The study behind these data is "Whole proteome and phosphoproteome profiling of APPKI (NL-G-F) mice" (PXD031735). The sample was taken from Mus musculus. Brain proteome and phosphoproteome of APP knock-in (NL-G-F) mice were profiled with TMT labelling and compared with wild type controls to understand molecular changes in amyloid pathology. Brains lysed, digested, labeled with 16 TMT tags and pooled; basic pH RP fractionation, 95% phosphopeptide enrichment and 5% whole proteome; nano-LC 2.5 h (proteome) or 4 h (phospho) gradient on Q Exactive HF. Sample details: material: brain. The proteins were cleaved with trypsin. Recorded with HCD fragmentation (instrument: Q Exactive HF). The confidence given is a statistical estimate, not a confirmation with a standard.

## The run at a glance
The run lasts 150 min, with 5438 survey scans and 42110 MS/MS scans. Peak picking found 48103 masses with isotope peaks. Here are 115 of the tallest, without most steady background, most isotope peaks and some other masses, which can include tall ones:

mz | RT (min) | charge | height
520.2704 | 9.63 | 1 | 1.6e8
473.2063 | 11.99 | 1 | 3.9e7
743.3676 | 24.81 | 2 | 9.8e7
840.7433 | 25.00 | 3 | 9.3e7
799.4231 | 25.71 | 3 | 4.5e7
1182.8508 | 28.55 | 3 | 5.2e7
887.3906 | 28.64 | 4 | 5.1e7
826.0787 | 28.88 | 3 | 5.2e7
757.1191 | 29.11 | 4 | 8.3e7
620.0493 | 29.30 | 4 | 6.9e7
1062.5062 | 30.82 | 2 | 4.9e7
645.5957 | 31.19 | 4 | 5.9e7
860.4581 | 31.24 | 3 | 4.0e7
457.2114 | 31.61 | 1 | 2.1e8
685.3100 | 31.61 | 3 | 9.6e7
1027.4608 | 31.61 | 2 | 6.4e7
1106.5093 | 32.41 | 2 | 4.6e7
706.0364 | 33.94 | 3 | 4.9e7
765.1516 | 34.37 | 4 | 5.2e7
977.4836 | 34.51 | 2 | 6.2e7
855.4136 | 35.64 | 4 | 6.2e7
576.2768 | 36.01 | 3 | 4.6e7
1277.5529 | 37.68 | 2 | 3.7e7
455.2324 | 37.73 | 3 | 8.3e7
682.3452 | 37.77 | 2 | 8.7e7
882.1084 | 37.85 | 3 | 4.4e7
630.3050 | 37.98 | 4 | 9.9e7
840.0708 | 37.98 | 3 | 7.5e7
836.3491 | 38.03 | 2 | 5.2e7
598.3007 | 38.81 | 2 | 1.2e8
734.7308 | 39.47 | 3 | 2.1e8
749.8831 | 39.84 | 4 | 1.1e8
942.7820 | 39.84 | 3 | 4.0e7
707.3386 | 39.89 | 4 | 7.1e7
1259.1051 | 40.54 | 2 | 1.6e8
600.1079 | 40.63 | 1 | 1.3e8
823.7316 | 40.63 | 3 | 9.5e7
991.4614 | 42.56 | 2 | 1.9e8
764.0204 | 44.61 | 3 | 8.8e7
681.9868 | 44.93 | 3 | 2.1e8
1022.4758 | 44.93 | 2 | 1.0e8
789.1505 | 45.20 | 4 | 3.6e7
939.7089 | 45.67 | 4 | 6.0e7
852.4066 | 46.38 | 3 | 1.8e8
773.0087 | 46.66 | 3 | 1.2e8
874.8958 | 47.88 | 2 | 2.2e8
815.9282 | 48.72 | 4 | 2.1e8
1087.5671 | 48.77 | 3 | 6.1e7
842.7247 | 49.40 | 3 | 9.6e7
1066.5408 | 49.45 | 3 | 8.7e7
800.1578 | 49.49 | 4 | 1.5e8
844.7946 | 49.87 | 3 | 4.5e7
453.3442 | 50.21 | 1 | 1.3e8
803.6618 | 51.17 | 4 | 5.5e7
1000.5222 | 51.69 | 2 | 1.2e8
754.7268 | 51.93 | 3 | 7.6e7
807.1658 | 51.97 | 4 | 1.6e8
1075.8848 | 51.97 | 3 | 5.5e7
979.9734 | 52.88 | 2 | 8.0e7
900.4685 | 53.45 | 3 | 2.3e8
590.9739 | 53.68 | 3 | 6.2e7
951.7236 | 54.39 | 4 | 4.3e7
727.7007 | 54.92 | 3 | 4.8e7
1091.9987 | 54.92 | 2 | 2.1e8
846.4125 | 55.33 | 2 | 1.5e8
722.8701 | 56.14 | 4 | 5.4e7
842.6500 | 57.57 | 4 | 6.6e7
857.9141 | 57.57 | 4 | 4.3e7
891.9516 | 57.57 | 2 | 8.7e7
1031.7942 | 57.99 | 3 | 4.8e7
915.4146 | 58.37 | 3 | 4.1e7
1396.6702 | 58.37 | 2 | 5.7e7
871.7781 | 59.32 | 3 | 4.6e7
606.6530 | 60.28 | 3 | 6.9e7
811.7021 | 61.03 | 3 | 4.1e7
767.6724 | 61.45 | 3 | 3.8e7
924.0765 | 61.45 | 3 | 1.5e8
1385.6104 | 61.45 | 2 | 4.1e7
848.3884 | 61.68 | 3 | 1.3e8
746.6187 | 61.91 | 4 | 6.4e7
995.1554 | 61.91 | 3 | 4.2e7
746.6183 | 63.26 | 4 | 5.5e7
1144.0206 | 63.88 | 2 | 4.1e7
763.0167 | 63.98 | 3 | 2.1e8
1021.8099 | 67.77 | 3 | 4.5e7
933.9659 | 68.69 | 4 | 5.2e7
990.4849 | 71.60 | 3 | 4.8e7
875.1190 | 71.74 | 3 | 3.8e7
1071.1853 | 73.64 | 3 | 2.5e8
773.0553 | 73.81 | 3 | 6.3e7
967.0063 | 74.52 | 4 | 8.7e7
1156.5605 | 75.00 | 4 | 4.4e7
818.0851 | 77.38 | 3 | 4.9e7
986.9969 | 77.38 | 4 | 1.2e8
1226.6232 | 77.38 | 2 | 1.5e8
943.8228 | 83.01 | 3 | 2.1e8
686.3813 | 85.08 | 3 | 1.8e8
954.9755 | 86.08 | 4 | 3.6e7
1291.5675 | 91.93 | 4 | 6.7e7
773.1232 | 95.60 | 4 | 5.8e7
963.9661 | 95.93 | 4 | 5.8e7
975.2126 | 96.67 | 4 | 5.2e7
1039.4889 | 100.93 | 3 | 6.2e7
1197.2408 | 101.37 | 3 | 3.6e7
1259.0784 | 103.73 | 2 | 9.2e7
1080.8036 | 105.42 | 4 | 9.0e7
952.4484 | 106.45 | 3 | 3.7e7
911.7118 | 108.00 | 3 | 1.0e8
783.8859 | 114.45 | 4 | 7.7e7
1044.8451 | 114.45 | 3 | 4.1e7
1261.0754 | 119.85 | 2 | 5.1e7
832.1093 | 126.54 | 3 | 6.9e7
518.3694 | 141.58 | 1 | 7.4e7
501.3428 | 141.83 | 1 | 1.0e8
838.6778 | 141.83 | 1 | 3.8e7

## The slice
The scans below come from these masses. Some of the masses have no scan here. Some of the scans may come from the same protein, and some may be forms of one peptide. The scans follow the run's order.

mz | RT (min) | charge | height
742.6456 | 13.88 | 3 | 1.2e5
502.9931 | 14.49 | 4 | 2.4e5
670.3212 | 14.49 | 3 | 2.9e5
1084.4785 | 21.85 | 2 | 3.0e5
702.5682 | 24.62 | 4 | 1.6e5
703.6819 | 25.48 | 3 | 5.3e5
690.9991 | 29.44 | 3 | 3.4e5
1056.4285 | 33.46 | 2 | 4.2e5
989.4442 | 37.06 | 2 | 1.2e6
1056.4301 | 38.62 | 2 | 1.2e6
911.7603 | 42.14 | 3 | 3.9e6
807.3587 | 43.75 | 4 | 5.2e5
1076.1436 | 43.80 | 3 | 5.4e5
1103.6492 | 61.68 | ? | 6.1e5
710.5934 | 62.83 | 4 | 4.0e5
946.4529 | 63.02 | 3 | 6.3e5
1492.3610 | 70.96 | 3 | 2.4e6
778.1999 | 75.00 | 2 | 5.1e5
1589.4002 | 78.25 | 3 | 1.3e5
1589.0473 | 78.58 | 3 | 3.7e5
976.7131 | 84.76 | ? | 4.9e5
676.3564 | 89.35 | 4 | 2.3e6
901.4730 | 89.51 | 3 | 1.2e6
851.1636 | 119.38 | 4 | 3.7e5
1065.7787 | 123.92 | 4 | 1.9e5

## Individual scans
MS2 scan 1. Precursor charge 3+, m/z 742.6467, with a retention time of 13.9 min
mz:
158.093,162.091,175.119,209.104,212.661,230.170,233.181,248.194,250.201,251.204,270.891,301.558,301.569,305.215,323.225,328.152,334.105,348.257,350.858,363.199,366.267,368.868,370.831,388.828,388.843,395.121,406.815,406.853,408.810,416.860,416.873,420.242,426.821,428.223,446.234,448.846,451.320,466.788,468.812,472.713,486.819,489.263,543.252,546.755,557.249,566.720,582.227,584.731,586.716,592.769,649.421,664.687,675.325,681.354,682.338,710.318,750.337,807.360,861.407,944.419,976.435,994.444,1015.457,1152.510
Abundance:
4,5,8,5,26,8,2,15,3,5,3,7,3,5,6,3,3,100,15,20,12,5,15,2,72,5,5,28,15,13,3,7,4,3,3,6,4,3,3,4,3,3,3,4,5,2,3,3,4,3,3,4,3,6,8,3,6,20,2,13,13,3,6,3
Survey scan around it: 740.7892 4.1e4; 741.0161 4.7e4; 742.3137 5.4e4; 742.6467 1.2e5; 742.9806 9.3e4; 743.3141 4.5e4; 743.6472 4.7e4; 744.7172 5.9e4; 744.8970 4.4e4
Possible identities:
  (tmtpro)-DS(ph)EGWDHAHGGGTGDTSR, 0.99
Labelled peaks: y1-NH3 (158.09) | y1 (175.12) | cleaved tag (305.22) | y3 (363.20) | b1 (420.24) | y10 2+ (472.71) | b2-H3PO4 (489.26) | b7-H3PO4 2+ (557.25) | b8-H3PO4 2+ (592.77) | b4-H3PO4 (675.33) | y8 (750.34) | y9 (807.36) | b5-H3PO4 (861.41) | y10 (944.42) | b6-H3PO4 (976.44) | y11 (1015.46) | y12 (1152.51)

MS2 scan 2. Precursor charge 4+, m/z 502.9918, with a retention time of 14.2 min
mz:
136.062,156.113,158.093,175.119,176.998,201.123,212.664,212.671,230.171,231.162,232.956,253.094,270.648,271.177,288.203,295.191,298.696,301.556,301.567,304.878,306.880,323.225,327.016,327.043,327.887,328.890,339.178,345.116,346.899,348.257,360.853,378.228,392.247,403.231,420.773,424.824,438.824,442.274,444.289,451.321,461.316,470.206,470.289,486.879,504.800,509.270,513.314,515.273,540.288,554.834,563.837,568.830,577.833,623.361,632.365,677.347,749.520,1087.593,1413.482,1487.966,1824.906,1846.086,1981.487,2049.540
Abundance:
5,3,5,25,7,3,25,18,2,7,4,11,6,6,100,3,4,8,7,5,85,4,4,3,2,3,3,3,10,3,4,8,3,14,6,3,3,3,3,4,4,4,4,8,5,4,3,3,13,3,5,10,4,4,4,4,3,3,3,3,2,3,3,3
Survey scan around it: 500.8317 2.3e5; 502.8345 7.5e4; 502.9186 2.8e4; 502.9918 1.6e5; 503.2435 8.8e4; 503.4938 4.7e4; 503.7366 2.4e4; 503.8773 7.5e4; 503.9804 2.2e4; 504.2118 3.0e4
Possible identities:
  (tmtpro)-RQPS(ph)IAS(ph)QHHDIR, 0.99
Labelled peaks: y1-NH3 (158.09) | y1 (175.12) | b1 2+ (231.16) | y4 2+ (270.65) | y2-NH3 (271.18) | y2 (288.20) | b2 2+ (295.19) | y5 2+ (339.18) | b4-H3PO4 2+ (378.23) | y3 (403.23) | b1 (461.32) | b6-H3PO4 2+ (470.29) | y4 (540.29) | y5 (677.35)

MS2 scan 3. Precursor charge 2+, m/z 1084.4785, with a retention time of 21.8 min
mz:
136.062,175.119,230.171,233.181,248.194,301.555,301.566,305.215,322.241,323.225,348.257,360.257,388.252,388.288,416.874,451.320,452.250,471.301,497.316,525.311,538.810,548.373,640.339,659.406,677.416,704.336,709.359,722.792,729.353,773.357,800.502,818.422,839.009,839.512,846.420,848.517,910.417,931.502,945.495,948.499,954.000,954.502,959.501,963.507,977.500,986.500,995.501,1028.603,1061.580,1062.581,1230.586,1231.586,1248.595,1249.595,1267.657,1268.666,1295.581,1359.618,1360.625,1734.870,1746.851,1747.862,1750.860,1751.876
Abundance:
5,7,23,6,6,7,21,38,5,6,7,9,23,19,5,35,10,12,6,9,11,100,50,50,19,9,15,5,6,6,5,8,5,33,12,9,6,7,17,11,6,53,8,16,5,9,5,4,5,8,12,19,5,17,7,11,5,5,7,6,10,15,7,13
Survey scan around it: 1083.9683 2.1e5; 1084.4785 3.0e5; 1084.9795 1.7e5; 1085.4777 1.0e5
Possible identities:
  (tmtpro)-M(ox)HDS(ph)HLS(ph)SDEPK(tmtpro) with an M+1 precursor, 0.50
  (tmtpro)-M(ox)HDS(ph)HLSS(ph)DEPK(tmtpro) with an M+1 precursor, 0.50
Same sequence; the site is what is uncertain.
Labelled peaks, assuming the first: cleaved tag (305.22) | y1 (451.32) | b1 (452.25) | b2-CH4SO (525.31) | y2 (548.37) | b3-CH4SO (640.34) | y3-H2O (659.41) | y3 (677.42) | b3 (704.34) | b4-H3PO4 (773.36) | b5-H3PO4 (910.42) | y6-H3PO4 (948.50) | y7-H3PO4 (1061.58) | y7-H3PO4 13C (1062.58)

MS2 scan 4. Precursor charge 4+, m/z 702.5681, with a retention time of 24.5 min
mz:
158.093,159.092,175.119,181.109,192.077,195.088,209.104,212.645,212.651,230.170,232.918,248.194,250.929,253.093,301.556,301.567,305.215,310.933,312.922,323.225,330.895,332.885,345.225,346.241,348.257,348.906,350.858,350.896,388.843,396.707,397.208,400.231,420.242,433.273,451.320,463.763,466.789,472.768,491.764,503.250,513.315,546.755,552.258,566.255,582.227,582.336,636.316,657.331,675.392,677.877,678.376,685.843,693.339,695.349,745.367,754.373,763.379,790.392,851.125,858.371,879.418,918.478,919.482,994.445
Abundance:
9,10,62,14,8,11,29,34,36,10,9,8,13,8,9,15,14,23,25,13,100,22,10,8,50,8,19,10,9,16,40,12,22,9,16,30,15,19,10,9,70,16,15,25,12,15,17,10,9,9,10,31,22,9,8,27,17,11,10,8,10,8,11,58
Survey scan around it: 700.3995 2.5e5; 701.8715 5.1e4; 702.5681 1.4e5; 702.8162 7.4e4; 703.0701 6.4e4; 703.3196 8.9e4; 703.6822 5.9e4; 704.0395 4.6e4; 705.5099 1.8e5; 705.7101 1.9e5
Possible identities:
  (tmtpro)-DSEGWDHAHGGGTGDTSRS(ph)PAGLR, 0.90
Labelled peaks: y1-NH3 (158.09) | W immonium (159.09) | y1 (175.12) | cleaved tag (305.22) | y3 (345.23) | b1 (420.24) | y9-H3PO4 2+ (463.76) | y5 (513.32) | b7 2+ (566.26) | y6-H3PO4 (582.34) | b3 (636.32) | y14-H3PO4 2+ (657.33) | y15-H3PO4 2+ (685.84) | b4 (693.34) | y16-H3PO4 2+ (754.37) | b5 (879.42) | b6 (994.45)

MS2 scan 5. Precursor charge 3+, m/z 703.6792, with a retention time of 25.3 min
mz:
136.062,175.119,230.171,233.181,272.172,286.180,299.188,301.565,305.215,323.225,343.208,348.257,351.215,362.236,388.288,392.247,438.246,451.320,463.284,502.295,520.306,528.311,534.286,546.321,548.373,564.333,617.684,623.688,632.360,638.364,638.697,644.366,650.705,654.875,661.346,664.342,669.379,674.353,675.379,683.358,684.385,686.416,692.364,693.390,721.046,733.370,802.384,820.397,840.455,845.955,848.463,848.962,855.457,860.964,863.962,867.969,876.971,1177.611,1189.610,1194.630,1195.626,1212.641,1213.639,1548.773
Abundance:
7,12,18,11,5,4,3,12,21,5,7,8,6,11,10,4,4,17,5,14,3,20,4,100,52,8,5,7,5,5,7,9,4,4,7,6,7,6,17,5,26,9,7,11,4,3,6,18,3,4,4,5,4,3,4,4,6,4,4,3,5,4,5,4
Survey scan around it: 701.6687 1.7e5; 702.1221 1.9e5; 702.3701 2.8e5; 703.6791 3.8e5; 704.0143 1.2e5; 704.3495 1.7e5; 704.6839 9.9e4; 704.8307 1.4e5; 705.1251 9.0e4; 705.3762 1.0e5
Possible identities:
  (tmtpro)-GTT(ph)PPRSPESS(ph)PK(tmtpro), 0.45
  (tmtpro)-GTT(ph)PPRS(ph)PESSPK(tmtpro), 0.10
  (tmtpro)-GTT(ph)PPRSPES(ph)SPK(tmtpro), 0.10
  (tmtpro)-GTTPPRS(ph)PESS(ph)PK(tmtpro), 0.10
Same sequence; the site is what is uncertain.
Labelled peaks, assuming the first: cleaved tag (305.22) | internal-PPR (351.22) | b1 (362.24) | internal-PPRS (438.25) | y1 (451.32) | b2 (463.28) | b3-H3PO4 (546.32) | y2 (548.37) | internal-PPRSPE (664.34) | y10-H3PO4 2+ (684.39) | y10 2+ (733.37) | b5-H2O (820.40) | y11-H3PO4 (1548.77)

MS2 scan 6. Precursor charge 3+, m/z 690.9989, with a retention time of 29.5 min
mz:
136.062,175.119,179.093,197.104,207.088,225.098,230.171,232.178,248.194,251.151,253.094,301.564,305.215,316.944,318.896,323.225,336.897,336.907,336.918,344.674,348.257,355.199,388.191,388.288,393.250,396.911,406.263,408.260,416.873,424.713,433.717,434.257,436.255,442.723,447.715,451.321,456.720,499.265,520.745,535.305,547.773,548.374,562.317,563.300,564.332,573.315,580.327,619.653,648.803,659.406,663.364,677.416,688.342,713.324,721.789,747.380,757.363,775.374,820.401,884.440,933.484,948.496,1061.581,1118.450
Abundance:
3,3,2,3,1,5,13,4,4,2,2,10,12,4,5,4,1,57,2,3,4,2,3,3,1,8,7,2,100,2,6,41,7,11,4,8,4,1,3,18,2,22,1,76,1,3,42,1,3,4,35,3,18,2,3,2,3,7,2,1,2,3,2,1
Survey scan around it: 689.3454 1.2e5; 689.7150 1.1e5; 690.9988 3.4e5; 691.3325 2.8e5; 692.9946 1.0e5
Possible identities:
  (tmtpro)-MHDSHLS(ph)SDEPK(tmtpro), 0.85
  (tmtpro)-MHDSHLSS(ph)DEPK(tmtpro), 0.10
Same sequence; the site is what is uncertain.
Labelled peaks, assuming the first: cleaved tag (305.22) | b3 2+ (344.67) | b4 2+ (388.19) | a1 (408.26) | b1 (436.26) | b5-H2O 2+ (447.72) | y1 (451.32) | b5 2+ (456.72) | b7-H3PO4 2+ (547.77) | y2 (548.37) | b2 (573.32) | y3-H2O (659.41) | y3 (677.42) | b3 (688.34) | b10-H3PO4 2+ (713.32) | a4 (747.38) | b4-H2O (757.36) | b4 (775.37) | y6-H3PO4 (948.50) | y7-H3PO4 (1061.58)

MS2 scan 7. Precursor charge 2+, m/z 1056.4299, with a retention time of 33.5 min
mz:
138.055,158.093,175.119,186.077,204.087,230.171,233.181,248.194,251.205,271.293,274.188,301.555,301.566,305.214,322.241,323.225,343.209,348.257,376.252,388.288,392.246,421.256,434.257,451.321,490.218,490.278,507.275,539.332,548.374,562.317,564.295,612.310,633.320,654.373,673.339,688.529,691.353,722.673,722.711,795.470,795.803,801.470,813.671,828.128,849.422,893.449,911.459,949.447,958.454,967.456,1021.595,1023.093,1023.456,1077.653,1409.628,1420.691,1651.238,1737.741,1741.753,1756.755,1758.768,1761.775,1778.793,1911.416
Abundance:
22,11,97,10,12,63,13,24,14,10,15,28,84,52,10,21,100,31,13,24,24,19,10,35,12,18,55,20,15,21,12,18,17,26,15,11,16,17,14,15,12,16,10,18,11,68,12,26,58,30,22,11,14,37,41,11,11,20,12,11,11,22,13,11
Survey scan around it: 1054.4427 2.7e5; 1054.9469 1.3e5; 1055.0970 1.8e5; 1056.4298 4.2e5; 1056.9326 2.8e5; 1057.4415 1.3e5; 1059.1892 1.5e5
Possible identities:
  (tmtpro)-SDGS(ph)TSSDTTSNS(ph)FVR, 0.60
  (tmtpro)-SDGST(ph)SSDTTSNS(ph)FVR, 0.15
  (tmtpro)-SDGSTS(ph)SDTTSNS(ph)FVR, 0.15
  (tmtpro)-SDGSTSS(ph)DTTSNS(ph)FVR, 0.05
Same sequence; the site is what is uncertain.
Labelled peaks, assuming the first: y1-NH3 (158.09) | y1 (175.12) | y2 (274.19) | cleaved tag (305.21) | b1 (392.25) | y3 (421.26) | y4-H3PO4 (490.28) | b2 (507.28) | b3 (564.30) | b4-H3PO4 (633.32) | y6-H3PO4 (691.35) | y8-H3PO4 (893.45) | b8-H3PO4 (1023.46)

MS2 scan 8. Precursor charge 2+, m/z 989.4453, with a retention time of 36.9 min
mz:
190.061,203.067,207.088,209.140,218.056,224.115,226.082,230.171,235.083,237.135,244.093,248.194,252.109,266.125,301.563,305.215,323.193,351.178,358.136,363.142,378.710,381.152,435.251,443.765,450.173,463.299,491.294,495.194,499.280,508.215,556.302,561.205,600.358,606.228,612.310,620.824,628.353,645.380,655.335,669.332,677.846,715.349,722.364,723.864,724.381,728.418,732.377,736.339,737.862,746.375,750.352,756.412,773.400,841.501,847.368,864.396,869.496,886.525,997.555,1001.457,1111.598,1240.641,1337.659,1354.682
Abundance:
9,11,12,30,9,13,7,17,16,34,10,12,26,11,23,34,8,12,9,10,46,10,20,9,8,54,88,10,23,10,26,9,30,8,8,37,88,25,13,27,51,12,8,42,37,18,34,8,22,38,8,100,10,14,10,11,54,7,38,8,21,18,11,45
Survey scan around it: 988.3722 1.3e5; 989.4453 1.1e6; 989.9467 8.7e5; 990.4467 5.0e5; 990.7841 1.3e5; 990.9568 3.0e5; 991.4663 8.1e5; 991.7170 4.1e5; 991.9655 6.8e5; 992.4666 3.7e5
Possible identities:
  (tmtpro)-WHQLQNENHVSS(ph)D, 0.80
  (tmtpro)-WHQLQNENHVS(ph)SD, 0.20
Same sequence; the site is what is uncertain.
Labelled peaks, assuming the first: y2-H3PO4 (203.07) | internal-HV-CO (209.14) | internal-NH-CO (224.12) | internal-NE-H2O (226.08) | internal-HV (237.14) | internal-NE (244.09) | internal-NH (252.11) | internal-HQ (266.13) | cleaved tag (305.22) | internal-NHV (351.18) | internal-NEN (358.14) | internal-ENH-H2O (363.14) | internal-ENH (381.15) | a1 (463.30) | b1 (491.29) | internal-NENH (495.19) | b6 2+ (556.30) | a2 (600.36) | b7-NH3 2+ (612.31) | b7 2+ (620.82) | b2 (628.35) | b8-NH3 2+ (669.33) | b8 2+ (677.85) | a3 (728.42) | b9-NH3 2+ (737.86) | b9 2+ (746.38) | b3 (756.41) | a4 (841.50) | b4 (869.50) | b5 (997.56) | b6 (1111.60) | b7 (1240.64) | b8-NH3 (1337.66) | b8 (1354.68)

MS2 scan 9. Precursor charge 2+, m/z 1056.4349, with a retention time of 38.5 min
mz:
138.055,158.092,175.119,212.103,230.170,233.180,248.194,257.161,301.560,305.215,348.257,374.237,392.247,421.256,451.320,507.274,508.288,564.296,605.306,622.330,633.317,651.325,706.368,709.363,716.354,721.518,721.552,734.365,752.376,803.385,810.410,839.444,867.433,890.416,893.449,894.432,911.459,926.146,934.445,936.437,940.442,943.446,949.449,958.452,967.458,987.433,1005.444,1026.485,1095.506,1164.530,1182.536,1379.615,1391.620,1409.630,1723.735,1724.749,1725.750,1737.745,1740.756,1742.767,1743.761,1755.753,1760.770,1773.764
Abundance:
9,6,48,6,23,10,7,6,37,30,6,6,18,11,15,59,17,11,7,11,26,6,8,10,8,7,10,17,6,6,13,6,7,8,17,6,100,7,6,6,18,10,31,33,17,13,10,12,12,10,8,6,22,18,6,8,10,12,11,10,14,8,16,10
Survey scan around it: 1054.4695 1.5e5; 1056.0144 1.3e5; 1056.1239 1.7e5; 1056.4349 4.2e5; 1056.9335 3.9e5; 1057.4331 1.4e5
Possible identities:
  (tmtpro)-SDGSTS(ph)S(ph)DTTSNSFVR, 0.65
  (tmtpro)-SDGST(ph)SS(ph)DTTSNSFVR, 0.25
Same sequence; the site is what is uncertain.
Labelled peaks, assuming the first: y1-NH3 (158.09) | y1 (175.12) | y2-NH3 (257.16) | cleaved tag (305.22) | b1 (392.25) | y3 (421.26) | b2 (507.27) | y4 (508.29) | b3 (564.30) | y5-NH3 (605.31) | y5 (622.33) | b4-H2O (633.32) | b4 (651.33) | y6 (709.36) | b5-H2O (734.37) | b5 (752.38) | y7 (810.41) | y8-H2O (893.45) | y8-NH3 (894.43) | y8 (911.46) | y9 (1026.49) | y10-H3PO4 (1095.51)

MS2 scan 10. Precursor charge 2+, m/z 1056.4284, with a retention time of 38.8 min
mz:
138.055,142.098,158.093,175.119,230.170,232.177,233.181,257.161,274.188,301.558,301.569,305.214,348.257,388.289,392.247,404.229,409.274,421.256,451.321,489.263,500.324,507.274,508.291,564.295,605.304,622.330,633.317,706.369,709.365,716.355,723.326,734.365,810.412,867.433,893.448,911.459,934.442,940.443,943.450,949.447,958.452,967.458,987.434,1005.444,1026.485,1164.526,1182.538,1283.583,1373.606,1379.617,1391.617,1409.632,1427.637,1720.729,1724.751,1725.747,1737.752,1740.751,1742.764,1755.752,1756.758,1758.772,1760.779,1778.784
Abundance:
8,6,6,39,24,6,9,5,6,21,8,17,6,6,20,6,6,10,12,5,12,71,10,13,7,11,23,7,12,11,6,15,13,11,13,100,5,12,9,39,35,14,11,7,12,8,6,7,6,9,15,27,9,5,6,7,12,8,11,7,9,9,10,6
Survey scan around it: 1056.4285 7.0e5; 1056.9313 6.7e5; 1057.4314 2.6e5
Possible identities:
  (tmtpro)-SDGS(ph)TSS(ph)DTTSNSFVR, 0.50
  (tmtpro)-SDGS(ph)TS(ph)SDTTSNSFVR, 0.45
Same sequence; the site is what is uncertain.
Labelled peaks, assuming the first: y1-NH3 (158.09) | y1 (175.12) | y2-NH3 (257.16) | y2 (274.19) | cleaved tag (305.21) | b1 (392.25) | y3-NH3 (404.23) | y3 (421.26) | b2-H2O (489.26) | b2 (507.27) | y4 (508.29) | b3 (564.30) | y5-NH3 (605.30) | y5 (622.33) | b4-H3PO4 (633.32) | y6 (709.37) | b5-H3PO4 (734.37) | y7 (810.41) | y8-H2O (893.45) | y8 (911.46) | y9 (1026.49) | y11-H3PO4 (1182.54) | y12-H3PO4 (1283.58)

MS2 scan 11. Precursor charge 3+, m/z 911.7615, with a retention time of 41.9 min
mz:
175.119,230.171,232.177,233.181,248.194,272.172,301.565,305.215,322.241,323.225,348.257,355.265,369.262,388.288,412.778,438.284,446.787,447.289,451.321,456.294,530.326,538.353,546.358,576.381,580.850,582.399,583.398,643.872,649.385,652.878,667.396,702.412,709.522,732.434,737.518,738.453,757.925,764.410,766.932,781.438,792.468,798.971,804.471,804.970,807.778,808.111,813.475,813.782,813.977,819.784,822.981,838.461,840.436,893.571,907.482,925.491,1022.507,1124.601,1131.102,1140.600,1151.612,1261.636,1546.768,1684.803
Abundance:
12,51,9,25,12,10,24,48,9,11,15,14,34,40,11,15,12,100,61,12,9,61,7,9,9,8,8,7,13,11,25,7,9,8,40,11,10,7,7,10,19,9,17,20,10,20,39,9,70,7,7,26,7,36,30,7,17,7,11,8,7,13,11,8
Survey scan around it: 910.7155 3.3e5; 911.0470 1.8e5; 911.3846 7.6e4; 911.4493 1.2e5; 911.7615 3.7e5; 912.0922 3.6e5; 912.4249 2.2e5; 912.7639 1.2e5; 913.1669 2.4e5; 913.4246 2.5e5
Possible identities:
  (tmtpro)-K(tmtpro)SS(ph)PSTGS(ph)LDS(ph)GNESK(tmtpro), 0.30
  (tmtpro)-K(tmtpro)SS(ph)PST(ph)GSLDS(ph)GNESK(tmtpro), 0.30
  (tmtpro)-K(tmtpro)SS(ph)PS(ph)TGSLDS(ph)GNESK(tmtpro), 0.20
  (tmtpro)-K(tmtpro)SS(ph)PST(ph)GS(ph)LDSGNESK(tmtpro), 0.05
Same sequence; the site is what is uncertain.
Labelled peaks, assuming the first: cleaved tag (305.22) | b1 2+ (369.26) | b2 2+ (412.78) | b3-H3PO4 2+ (447.29) | y1 (451.32) | y2 (538.35) | y3-H2O (649.39) | y3 (667.40) | a1 (709.52) | b1 (737.52) | y4-NH3 (764.41) | y4 (781.44) | y5 (838.46) | b3-H3PO4 (893.57) | y6-H3PO4 (907.48) | y7-H3PO4 (1022.51)

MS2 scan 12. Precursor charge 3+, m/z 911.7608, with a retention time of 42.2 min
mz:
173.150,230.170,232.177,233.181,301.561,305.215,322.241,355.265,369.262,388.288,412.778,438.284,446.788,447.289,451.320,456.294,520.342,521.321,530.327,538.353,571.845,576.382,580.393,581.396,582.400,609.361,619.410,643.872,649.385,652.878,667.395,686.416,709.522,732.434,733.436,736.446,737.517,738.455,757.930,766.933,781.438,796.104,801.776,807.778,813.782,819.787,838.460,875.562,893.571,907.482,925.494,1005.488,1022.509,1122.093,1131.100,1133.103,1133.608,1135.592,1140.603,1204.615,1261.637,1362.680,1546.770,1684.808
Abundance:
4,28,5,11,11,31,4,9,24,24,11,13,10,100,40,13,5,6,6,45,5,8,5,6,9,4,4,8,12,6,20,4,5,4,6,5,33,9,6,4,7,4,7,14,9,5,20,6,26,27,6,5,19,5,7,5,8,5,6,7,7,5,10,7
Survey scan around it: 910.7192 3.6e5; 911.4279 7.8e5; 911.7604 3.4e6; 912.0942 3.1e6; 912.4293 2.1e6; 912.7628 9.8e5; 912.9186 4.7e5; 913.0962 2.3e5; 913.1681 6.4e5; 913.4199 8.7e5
Possible identities:
  (tmtpro)-K(tmtpro)SS(ph)PSTGS(ph)LDS(ph)GNESK(tmtpro), 0.35
  (tmtpro)-K(tmtpro)SS(ph)PST(ph)GSLDS(ph)GNESK(tmtpro), 0.30
  (tmtpro)-K(tmtpro)SS(ph)PS(ph)TGSLDS(ph)GNESK(tmtpro), 0.20
Same sequence; the site is what is uncertain.
Labelled peaks, assuming the first: cleaved tag (305.22) | b1 2+ (369.26) | b2 2+ (412.78) | b3-H3PO4 2+ (447.29) | y1 (451.32) | y2-H2O (520.34) | y2-NH3 (521.32) | y2 (538.35) | y3-H2O (649.39) | y3 (667.40) | a1 (709.52) | b1 (737.52) | y4 (781.44) | y5 (838.46) | b3-H3PO4 (893.57) | y6-H3PO4 (907.48) | y7-H3PO4 (1022.51) | y8-H3PO4 (1135.59)

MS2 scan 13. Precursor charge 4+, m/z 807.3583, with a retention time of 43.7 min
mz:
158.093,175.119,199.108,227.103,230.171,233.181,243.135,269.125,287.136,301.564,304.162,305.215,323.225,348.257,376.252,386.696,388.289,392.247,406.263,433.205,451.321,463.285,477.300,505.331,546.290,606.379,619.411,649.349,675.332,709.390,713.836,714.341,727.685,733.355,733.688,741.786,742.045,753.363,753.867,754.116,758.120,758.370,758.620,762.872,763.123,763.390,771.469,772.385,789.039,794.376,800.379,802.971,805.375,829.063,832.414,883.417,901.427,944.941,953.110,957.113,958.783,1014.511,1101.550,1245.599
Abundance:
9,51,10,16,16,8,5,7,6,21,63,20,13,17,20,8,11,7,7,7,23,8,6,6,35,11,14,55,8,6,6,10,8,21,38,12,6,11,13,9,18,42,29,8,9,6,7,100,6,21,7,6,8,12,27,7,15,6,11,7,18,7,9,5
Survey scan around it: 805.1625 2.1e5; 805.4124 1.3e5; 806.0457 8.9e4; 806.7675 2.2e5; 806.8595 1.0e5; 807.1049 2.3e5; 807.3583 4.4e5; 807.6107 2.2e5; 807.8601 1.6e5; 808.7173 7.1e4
Possible identities:
  (tmtpro)-ASADNS(ph)PGRGSRDGS(ph)TGSSLEPELEER with an M+1 precursor, 0.35
  (tmtpro)-ASADNS(ph)PGRGS(ph)RDGSTGSSLEPELEER with an M+1 precursor, 0.30
  (tmtpro)-ASADNS(ph)PGRGSRDGST(ph)GSSLEPELEER with an M+1 precursor, 0.25
Same sequence; the site is what is uncertain.
Labelled peaks, assuming the first: y1-NH3 (158.09) | y1 (175.12) | internal-EP-CO (199.11) | internal-EP (227.10) | internal-LE (243.14) | y2-NH3 (287.14) | y2 (304.16) | cleaved tag (305.22) | a1 (348.26) | b1 (376.25) | y6 2+ (386.70) | y3 (433.21) | b2 (463.29) | y4 (546.29) | b4 (649.35) | y5 (675.33) | b5 (763.39) | y6 (772.39) | b6-H3PO4 (832.41) | y7-H2O (883.42) | y7 (901.43) | y8 (1014.51) | y9 (1101.55) | y11 (1245.60)

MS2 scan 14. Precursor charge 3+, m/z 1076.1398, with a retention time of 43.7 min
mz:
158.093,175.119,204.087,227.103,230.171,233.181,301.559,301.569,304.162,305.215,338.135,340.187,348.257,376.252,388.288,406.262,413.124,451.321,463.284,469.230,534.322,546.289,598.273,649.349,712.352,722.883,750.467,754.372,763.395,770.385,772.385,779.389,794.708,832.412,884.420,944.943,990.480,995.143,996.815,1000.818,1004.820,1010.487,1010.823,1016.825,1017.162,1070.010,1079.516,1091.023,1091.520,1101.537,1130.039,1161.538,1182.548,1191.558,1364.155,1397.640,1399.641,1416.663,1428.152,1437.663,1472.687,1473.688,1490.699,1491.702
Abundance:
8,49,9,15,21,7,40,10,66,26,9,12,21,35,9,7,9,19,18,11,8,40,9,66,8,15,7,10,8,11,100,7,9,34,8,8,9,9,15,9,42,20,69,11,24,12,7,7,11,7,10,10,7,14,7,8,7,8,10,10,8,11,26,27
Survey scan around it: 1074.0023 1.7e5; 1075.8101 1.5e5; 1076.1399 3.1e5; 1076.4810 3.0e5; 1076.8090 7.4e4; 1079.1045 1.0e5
Possible identities:
  (tmtpro)-ASADNS(ph)PGRGSRDGSTGS(ph)SLEPELEER with an M+1 precursor, 0.40
  (tmtpro)-ASADNS(ph)PGRGS(ph)RDGSTGSSLEPELEER with an M+1 precursor, 0.20
  (tmtpro)-ASADNS(ph)PGRGSRDGS(ph)TGSSLEPELEER with an M+1 precursor, 0.10
  (tmtpro)-ASADNS(ph)PGRGSRDGST(ph)GSSLEPELEER with an M+1 precursor, 0.10
Same sequence; the site is what is uncertain.
Labelled peaks, assuming the first: y1-NH3 (158.09) | y1 (175.12) | internal-EP (227.10) | y2 (304.16) | cleaved tag (305.22) | internal-LEP (340.19) | a1 (348.26) | b1 (376.25) | b2 (463.28) | internal-LEPE (469.23) | b3 (534.32) | y4 (546.29) | internal-PELEE (598.27) | b4 (649.35) | y6-H2O (754.37) | b5 (763.40) | y6 (772.39) | b13-H3PO4 2+ (779.39) | b6-H3PO4 (832.41) | y9 (1101.54) | y14-H3PO4 (1472.69) | y14-H3PO4 13C (1473.69)

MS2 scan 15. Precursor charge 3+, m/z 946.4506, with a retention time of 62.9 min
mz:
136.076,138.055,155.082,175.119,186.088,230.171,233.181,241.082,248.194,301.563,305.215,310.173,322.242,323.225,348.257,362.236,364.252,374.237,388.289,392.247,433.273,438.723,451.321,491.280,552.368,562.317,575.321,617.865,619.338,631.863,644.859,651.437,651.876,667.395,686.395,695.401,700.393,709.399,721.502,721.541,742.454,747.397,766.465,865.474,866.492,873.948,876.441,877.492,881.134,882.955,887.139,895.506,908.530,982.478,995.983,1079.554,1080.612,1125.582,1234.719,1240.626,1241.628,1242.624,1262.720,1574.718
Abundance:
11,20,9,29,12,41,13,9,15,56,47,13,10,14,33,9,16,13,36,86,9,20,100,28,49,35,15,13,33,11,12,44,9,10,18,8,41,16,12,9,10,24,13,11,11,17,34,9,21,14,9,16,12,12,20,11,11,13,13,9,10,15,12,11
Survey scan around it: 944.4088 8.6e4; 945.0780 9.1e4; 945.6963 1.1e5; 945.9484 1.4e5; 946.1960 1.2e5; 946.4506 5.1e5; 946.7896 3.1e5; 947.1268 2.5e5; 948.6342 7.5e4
Possible identities:
  (tmtpro)-SPPRPSPGS(ph)LHYS(ph)DEDVTK(tmtpro), 0.65
  (tmtpro)-SPPRPS(ph)PGSLHYS(ph)DEDVTK(tmtpro), 0.35
Same sequence; the site is what is uncertain.
Labelled peaks, assuming the first: Y immonium (136.08) | cleaved tag (305.22) | a1 (364.25) | b1 (392.25) | y1 (451.32) | y2 (552.37) | b9-H3PO4 2+ (575.32) | b10-H3PO4 2+ (631.86) | y3 (651.44) | b11-H3PO4 2+ (700.39) | b4 (742.45) | y4 (766.47) | y5-H2O (877.49) | y5 (895.51) | b6-H2O (908.53) | y7-H3PO4 (1079.55) | b8 (1080.61) | y8-H3PO4 (1242.62) | b10-H3PO4 (1262.72)

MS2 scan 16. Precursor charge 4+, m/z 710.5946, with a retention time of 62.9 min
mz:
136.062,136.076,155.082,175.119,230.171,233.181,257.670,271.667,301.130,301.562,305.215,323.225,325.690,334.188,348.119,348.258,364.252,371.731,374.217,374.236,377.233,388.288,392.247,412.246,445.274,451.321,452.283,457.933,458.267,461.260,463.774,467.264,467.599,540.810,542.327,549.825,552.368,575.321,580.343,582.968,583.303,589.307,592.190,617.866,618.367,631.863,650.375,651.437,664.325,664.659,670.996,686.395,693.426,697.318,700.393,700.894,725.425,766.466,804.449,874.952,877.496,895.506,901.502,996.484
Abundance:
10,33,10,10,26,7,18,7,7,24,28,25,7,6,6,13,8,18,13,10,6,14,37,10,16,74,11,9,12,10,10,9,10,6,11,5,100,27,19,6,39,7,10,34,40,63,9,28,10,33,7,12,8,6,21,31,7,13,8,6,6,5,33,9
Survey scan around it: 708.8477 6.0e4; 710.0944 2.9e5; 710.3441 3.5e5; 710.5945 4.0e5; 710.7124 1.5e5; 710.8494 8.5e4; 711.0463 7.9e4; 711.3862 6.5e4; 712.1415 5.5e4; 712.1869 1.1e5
Possible identities:
  (tmtpro)-SPPRPSPGS(ph)LHYS(ph)DEDVTK(tmtpro) with an M+2 precursor, 0.55
  (tmtpro)-SPPRPSPGS(ph)LHY(ph)SDEDVTK(tmtpro) with an M+2 precursor, 0.40
Same sequence; the site is what is uncertain.
Labelled peaks, assuming the first: Y immonium (136.08) | internal-PG (155.08) | internal-HY (301.13) | cleaved tag (305.22) | a1 (364.25) | b4 2+ (371.73) | b1 (392.25) | y1 (451.32) | b6 2+ (463.77) | b8 2+ (540.81) | y2 (552.37) | b9-H3PO4 2+ (575.32) | b10-H3PO4 2+ (631.86) | y3 (651.44) | b11-H3PO4 2+ (700.39) | b11-H3PO4 2+ 13C (700.89) | b4-NH3 (725.43) | y4 (766.47) | y5-H2O (877.50) | y5 (895.51)

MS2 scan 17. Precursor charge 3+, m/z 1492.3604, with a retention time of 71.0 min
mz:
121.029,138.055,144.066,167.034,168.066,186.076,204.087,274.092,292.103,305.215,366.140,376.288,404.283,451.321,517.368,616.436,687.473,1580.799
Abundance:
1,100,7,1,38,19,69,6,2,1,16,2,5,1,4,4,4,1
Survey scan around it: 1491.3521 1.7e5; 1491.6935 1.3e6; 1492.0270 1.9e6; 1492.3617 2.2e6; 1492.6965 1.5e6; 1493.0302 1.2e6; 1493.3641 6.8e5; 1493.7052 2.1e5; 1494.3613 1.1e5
Possible identities: not identified

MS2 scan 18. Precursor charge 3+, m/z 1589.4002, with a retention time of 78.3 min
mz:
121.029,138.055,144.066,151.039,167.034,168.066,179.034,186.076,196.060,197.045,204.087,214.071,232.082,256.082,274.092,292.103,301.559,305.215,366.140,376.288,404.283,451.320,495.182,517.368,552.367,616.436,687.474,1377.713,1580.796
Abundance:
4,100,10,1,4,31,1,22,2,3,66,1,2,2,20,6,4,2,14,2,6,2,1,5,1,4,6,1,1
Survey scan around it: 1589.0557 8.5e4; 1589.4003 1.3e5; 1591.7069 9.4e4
Possible identities: unassigned

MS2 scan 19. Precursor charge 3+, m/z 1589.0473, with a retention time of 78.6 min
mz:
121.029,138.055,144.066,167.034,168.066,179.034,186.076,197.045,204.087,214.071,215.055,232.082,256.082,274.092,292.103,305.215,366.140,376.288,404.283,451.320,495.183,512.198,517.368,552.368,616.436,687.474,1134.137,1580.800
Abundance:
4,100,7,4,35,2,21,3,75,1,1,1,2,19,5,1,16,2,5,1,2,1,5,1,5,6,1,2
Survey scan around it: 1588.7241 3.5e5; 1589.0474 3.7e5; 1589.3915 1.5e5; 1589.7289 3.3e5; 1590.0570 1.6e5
Possible identities: no reliable match

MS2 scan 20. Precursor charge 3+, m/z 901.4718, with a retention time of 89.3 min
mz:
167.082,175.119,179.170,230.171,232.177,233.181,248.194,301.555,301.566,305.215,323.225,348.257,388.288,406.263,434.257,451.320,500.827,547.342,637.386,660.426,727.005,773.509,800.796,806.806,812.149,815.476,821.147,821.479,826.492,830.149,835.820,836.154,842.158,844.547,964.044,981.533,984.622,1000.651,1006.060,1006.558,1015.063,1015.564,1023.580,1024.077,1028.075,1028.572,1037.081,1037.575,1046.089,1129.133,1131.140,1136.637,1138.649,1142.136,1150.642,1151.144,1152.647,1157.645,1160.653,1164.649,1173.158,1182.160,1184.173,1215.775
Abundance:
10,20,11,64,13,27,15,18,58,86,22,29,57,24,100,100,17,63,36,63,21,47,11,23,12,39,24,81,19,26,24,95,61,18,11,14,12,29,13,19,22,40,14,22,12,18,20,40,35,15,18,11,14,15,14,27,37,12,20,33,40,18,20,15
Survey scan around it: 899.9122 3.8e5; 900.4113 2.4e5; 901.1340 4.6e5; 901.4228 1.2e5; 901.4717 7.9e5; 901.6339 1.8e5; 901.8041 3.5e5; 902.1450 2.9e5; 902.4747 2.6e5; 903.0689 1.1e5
Possible identities:
  (tmtpro)-ELLLARPTSRT(ph)S(ph)FQGEK(tmtpro) with an M+1 precursor, 0.20
  (tmtpro)-ELLLARPTS(ph)RTS(ph)FQGEK(tmtpro) with an M+1 precursor, 0.20
  (tmtpro)-ELLLARPTS(ph)RT(ph)SFQGEK(tmtpro) with an M+1 precursor, 0.15
  (tmtpro)-ELLLARPT(ph)S(ph)RTSFQGEK(tmtpro) with an M+1 precursor, 0.10
Same sequence; the site is what is uncertain.
Labelled peaks, assuming the first: cleaved tag (305.22) | a1 (406.26) | b1 (434.26) | y1 (451.32) | b6 2+ (500.83) | b2 (547.34) | y3 (637.39) | b3 (660.43) | b4 (773.51) | b5 (844.55) | y6-H3PO4 (981.53) | b6 (1000.65)

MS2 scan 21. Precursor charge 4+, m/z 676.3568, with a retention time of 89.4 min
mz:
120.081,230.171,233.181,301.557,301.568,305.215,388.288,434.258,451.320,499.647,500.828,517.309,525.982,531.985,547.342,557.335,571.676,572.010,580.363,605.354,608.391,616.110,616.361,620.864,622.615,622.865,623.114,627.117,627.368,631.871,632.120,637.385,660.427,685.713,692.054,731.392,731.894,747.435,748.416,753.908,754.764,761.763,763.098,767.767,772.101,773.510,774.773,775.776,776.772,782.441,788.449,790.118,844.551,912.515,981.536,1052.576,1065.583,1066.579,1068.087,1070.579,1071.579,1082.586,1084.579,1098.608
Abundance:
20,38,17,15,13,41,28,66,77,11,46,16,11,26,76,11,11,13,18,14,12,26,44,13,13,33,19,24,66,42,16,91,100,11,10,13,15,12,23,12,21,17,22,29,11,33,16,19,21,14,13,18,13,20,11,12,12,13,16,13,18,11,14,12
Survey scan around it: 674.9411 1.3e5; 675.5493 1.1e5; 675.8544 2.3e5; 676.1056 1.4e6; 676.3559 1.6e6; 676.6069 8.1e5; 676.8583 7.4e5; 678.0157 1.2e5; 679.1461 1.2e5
Possible identities:
  (tmtpro)-ELLLARPTS(ph)RTS(ph)FQGEK(tmtpro) with an M+1 precursor, 0.35
  (tmtpro)-ELLLARPT(ph)SRTS(ph)FQGEK(tmtpro) with an M+1 precursor, 0.20
  (tmtpro)-ELLLARPTS(ph)RT(ph)SFQGEK(tmtpro) with an M+1 precursor, 0.15
  (tmtpro)-ELLLARPT(ph)S(ph)RTSFQGEK(tmtpro) with an M+1 precursor, 0.10
Same sequence; the site is what is uncertain.
Labelled peaks, assuming the first: F immonium (120.08) | cleaved tag (305.22) | b1 (434.26) | y1 (451.32) | b6 2+ (500.83) | b2 (547.34) | y2 (580.36) | y3 (637.39) | b3 (660.43) | y4-H2O (747.44) | y4-NH3 (748.42) | b4 (773.51) | b5 (844.55) | y5 (912.52) | y6-H3PO4 (981.54) | y7-H3PO4 (1082.59)

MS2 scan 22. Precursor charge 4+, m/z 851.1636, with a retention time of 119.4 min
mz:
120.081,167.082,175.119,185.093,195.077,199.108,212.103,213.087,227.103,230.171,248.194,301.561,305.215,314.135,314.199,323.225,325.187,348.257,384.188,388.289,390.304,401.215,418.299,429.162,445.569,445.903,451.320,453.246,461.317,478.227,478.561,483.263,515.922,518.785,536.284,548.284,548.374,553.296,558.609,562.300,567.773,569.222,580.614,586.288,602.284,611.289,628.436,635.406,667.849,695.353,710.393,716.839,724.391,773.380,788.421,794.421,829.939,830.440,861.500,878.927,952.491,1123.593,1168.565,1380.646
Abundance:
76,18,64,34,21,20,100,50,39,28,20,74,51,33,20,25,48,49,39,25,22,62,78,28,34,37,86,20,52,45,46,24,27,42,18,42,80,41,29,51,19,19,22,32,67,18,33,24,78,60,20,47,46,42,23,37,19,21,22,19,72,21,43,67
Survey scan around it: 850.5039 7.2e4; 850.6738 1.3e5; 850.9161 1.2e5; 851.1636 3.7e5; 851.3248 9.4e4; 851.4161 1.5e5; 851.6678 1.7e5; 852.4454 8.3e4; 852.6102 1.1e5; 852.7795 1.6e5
Possible identities:
  (tmtpro)-RPS(ph)GSQHSPNLQTFVPDTDGTVFFPER with an M+1 precursor, 0.75
  (tmtpro)-RPSGS(ph)QHSPNLQTFVPDTDGTVFFPER with an M+1 precursor, 0.25
Same sequence; the site is what is uncertain.
Labelled peaks, assuming the first: F immonium (120.08) | internal-SP-H2O (167.08) | y1 (175.12) | internal-SP (185.09) | internal-PE-CO (199.11) | internal-PN (212.10) | internal-PD (213.09) | internal-PE (227.10) | cleaved tag (305.22) | internal-PDT (314.14) | b3-H3PO4 2+ (314.20) | internal-PNL (325.19) | y3-NH3 (384.19) | y3 (401.22) | internal-PDTD (429.16) | internal-PNLQ (453.25) | b1 (461.32) | b10 3+ (478.23) | b10 3+ 13C (478.56) | b11 3+ (515.92) | b7-H3PO4 2+ (518.79) | y4 (548.28) | b12 3+ (558.61) | b8-H3PO4 2+ (562.30) | b7 2+ (567.77) | b8-H2O 2+ (602.28) | b8 2+ (611.29) | b10-H3PO4 2+ (667.85) | y5 (695.35) | b10 2+ (716.84) | b11-H3PO4 2+ (724.39) | b11 2+ (773.38) | b12-H3PO4 2+ (788.42) | y6 (794.42) | b13-H2O 2+ (878.93) | y8 (952.49) | b8-H3PO4 (1123.59) | y10 (1168.57) | y12 (1380.65)

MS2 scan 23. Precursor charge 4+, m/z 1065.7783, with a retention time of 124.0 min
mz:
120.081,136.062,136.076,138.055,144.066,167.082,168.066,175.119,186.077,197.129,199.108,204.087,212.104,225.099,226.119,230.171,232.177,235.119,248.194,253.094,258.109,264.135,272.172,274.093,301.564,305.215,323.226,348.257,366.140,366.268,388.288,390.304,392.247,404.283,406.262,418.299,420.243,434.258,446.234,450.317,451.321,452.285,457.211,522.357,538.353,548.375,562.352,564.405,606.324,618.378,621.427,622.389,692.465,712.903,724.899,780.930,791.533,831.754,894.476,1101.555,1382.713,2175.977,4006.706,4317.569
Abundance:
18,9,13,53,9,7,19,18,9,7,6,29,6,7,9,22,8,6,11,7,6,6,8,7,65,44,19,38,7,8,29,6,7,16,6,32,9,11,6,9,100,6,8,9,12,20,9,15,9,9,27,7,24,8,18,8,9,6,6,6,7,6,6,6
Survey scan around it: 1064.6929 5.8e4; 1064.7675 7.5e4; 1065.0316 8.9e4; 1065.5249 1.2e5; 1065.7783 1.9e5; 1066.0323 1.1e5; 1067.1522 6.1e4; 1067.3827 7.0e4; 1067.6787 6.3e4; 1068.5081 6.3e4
Possible identities:
  (tmtpro)-DK(tmtpro)DEDLVHIM(ox)EHDQLSFSS(ph)VT(ph)EQVAGLK(tmtpro) with an M+1 precursor, 0.20
  (tmtpro)-DK(tmtpro)DEDLVHIM(ox)EHDQLS(ph)FS(ph)SVTEQVAGLK(tmtpro) with an M+1 precursor, 0.15
  (tmtpro)-DK(tmtpro)DEDLVHIM(ox)EHDQLSFS(ph)S(ph)VTEQVAGLK(tmtpro) with an M+1 precursor, 0.15
  (tmtpro)-DK(tmtpro)DEDLVHIM(ox)EHDQLS(ph)FSS(ph)VTEQVAGLK(tmtpro) with an M+1 precursor, 0.15
Same sequence; the site is what is uncertain.
Labelled peaks, assuming the first: F immonium (120.08) | cleaved tag (305.22) | a1 (392.25) | b1 (420.24) | y1 (451.32) | y2 (564.41) | b5 2+ (606.32) | y3 (621.43) | y4 (692.47) | b8 2+ (780.93) | y5 (791.53) | b13 2+ (1101.56)

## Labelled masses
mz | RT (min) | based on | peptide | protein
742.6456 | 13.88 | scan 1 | (tmtpro)-DS(ph)EGWDHAHGGGTGDTSR | Rph3a
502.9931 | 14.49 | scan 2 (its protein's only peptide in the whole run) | (tmtpro)-RQPS(ph)IAS(ph)QHHDIR | Atp2b1 (rests on one peptide)
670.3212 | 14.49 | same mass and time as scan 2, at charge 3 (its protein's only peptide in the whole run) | (tmtpro)-RQPS(ph)IAS(ph)QHHDIR | Atp2b1 (rests on one peptide)
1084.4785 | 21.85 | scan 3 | (tmtpro)-M(ox)HDS(ph)HLS(ph)SDEPK(tmtpro) with an M+1 precursor (site uncertain) | Slc1a2
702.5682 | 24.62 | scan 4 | (tmtpro)-DSEGWDHAHGGGTGDTSRS(ph)PAGLR | Rph3a
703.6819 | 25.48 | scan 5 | (tmtpro)-GTT(ph)PPRSPESS(ph)PK(tmtpro) (only a guess) | Jph1, if the peptide is right
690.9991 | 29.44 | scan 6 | (tmtpro)-MHDSHLS(ph)SDEPK(tmtpro) (site uncertain) | Slc1a2
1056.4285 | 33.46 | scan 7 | (tmtpro)-SDGS(ph)TSSDTTSNS(ph)FVR (site uncertain) | Cacnb1 (or a close relative)
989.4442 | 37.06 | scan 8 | (tmtpro)-WHQLQNENHVSS(ph)D (site uncertain) | Rph3a
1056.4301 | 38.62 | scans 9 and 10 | (tmtpro)-SDGSTS(ph)S(ph)DTTSNSFVR (site uncertain) | Cacnb1 (or a close relative)
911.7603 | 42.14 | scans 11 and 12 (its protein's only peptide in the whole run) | (tmtpro)-K(tmtpro)SS(ph)PSTGS(ph)LDS(ph)GNESK(tmtpro) (site uncertain) | Acap2 (rests on one peptide)
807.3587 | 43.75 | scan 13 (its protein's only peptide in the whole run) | (tmtpro)-ASADNS(ph)PGRGSRDGS(ph)TGSSLEPELEER with an M+1 precursor (site uncertain) | Arhgap39 (rests on one peptide)
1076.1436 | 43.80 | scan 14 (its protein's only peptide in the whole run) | (tmtpro)-ASADNS(ph)PGRGSRDGSTGS(ph)SLEPELEER with an M+1 precursor (only a guess) | Arhgap39, if the peptide is right (rests on one peptide)
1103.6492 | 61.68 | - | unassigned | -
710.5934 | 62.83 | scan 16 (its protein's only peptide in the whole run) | (tmtpro)-SPPRPSPGS(ph)LHYS(ph)DEDVTK(tmtpro) with an M+2 precursor (site uncertain) | Sdk2 (rests on one peptide)
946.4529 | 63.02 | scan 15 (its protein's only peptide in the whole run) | (tmtpro)-SPPRPSPGS(ph)LHYS(ph)DEDVTK(tmtpro) (site uncertain) | Sdk2 (rests on one peptide)
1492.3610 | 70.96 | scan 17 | unassigned | -
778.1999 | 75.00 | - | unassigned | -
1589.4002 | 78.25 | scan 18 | unassigned | -
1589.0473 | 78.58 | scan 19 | unassigned | -
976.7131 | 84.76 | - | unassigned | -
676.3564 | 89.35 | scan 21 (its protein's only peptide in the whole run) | (tmtpro)-ELLLARPTS(ph)RTS(ph)FQGEK(tmtpro) with an M+1 precursor (site uncertain) | Tmem179 (rests on one peptide)
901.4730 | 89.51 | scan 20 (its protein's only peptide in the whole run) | (tmtpro)-ELLLARPTSRT(ph)S(ph)FQGEK(tmtpro) with an M+1 precursor (only a guess) | Tmem179, if the peptide is right (rests on one peptide)
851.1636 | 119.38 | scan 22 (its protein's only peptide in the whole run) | (tmtpro)-RPS(ph)GSQHSPNLQTFVPDTDGTVFFPER with an M+1 precursor (site uncertain) | Arhgap39 (rests on one peptide)
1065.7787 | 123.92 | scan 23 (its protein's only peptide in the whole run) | (tmtpro)-DK(tmtpro)DEDLVHIM(ox)EHDQLSFSS(ph)VT(ph)EQVAGLK(tmtpro) with an M+1 precursor (only a guess) | Kcnk1, if the peptide is right (rests on one peptide)

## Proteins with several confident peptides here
- Scans 1, 4 and 8: 3 peptides of Rabphilin-3A (Rph3a, P47708). These scans cover residues 244-267 and 669-681 of its 681 residues.
- Scans 13 and 22: 2 peptides of Rho GTPase-activating protein 39 (Arhgap39, P59281). These scans cover residues 118-144 and 240-266 of its 1107 residues. Scan 14 may belong here too.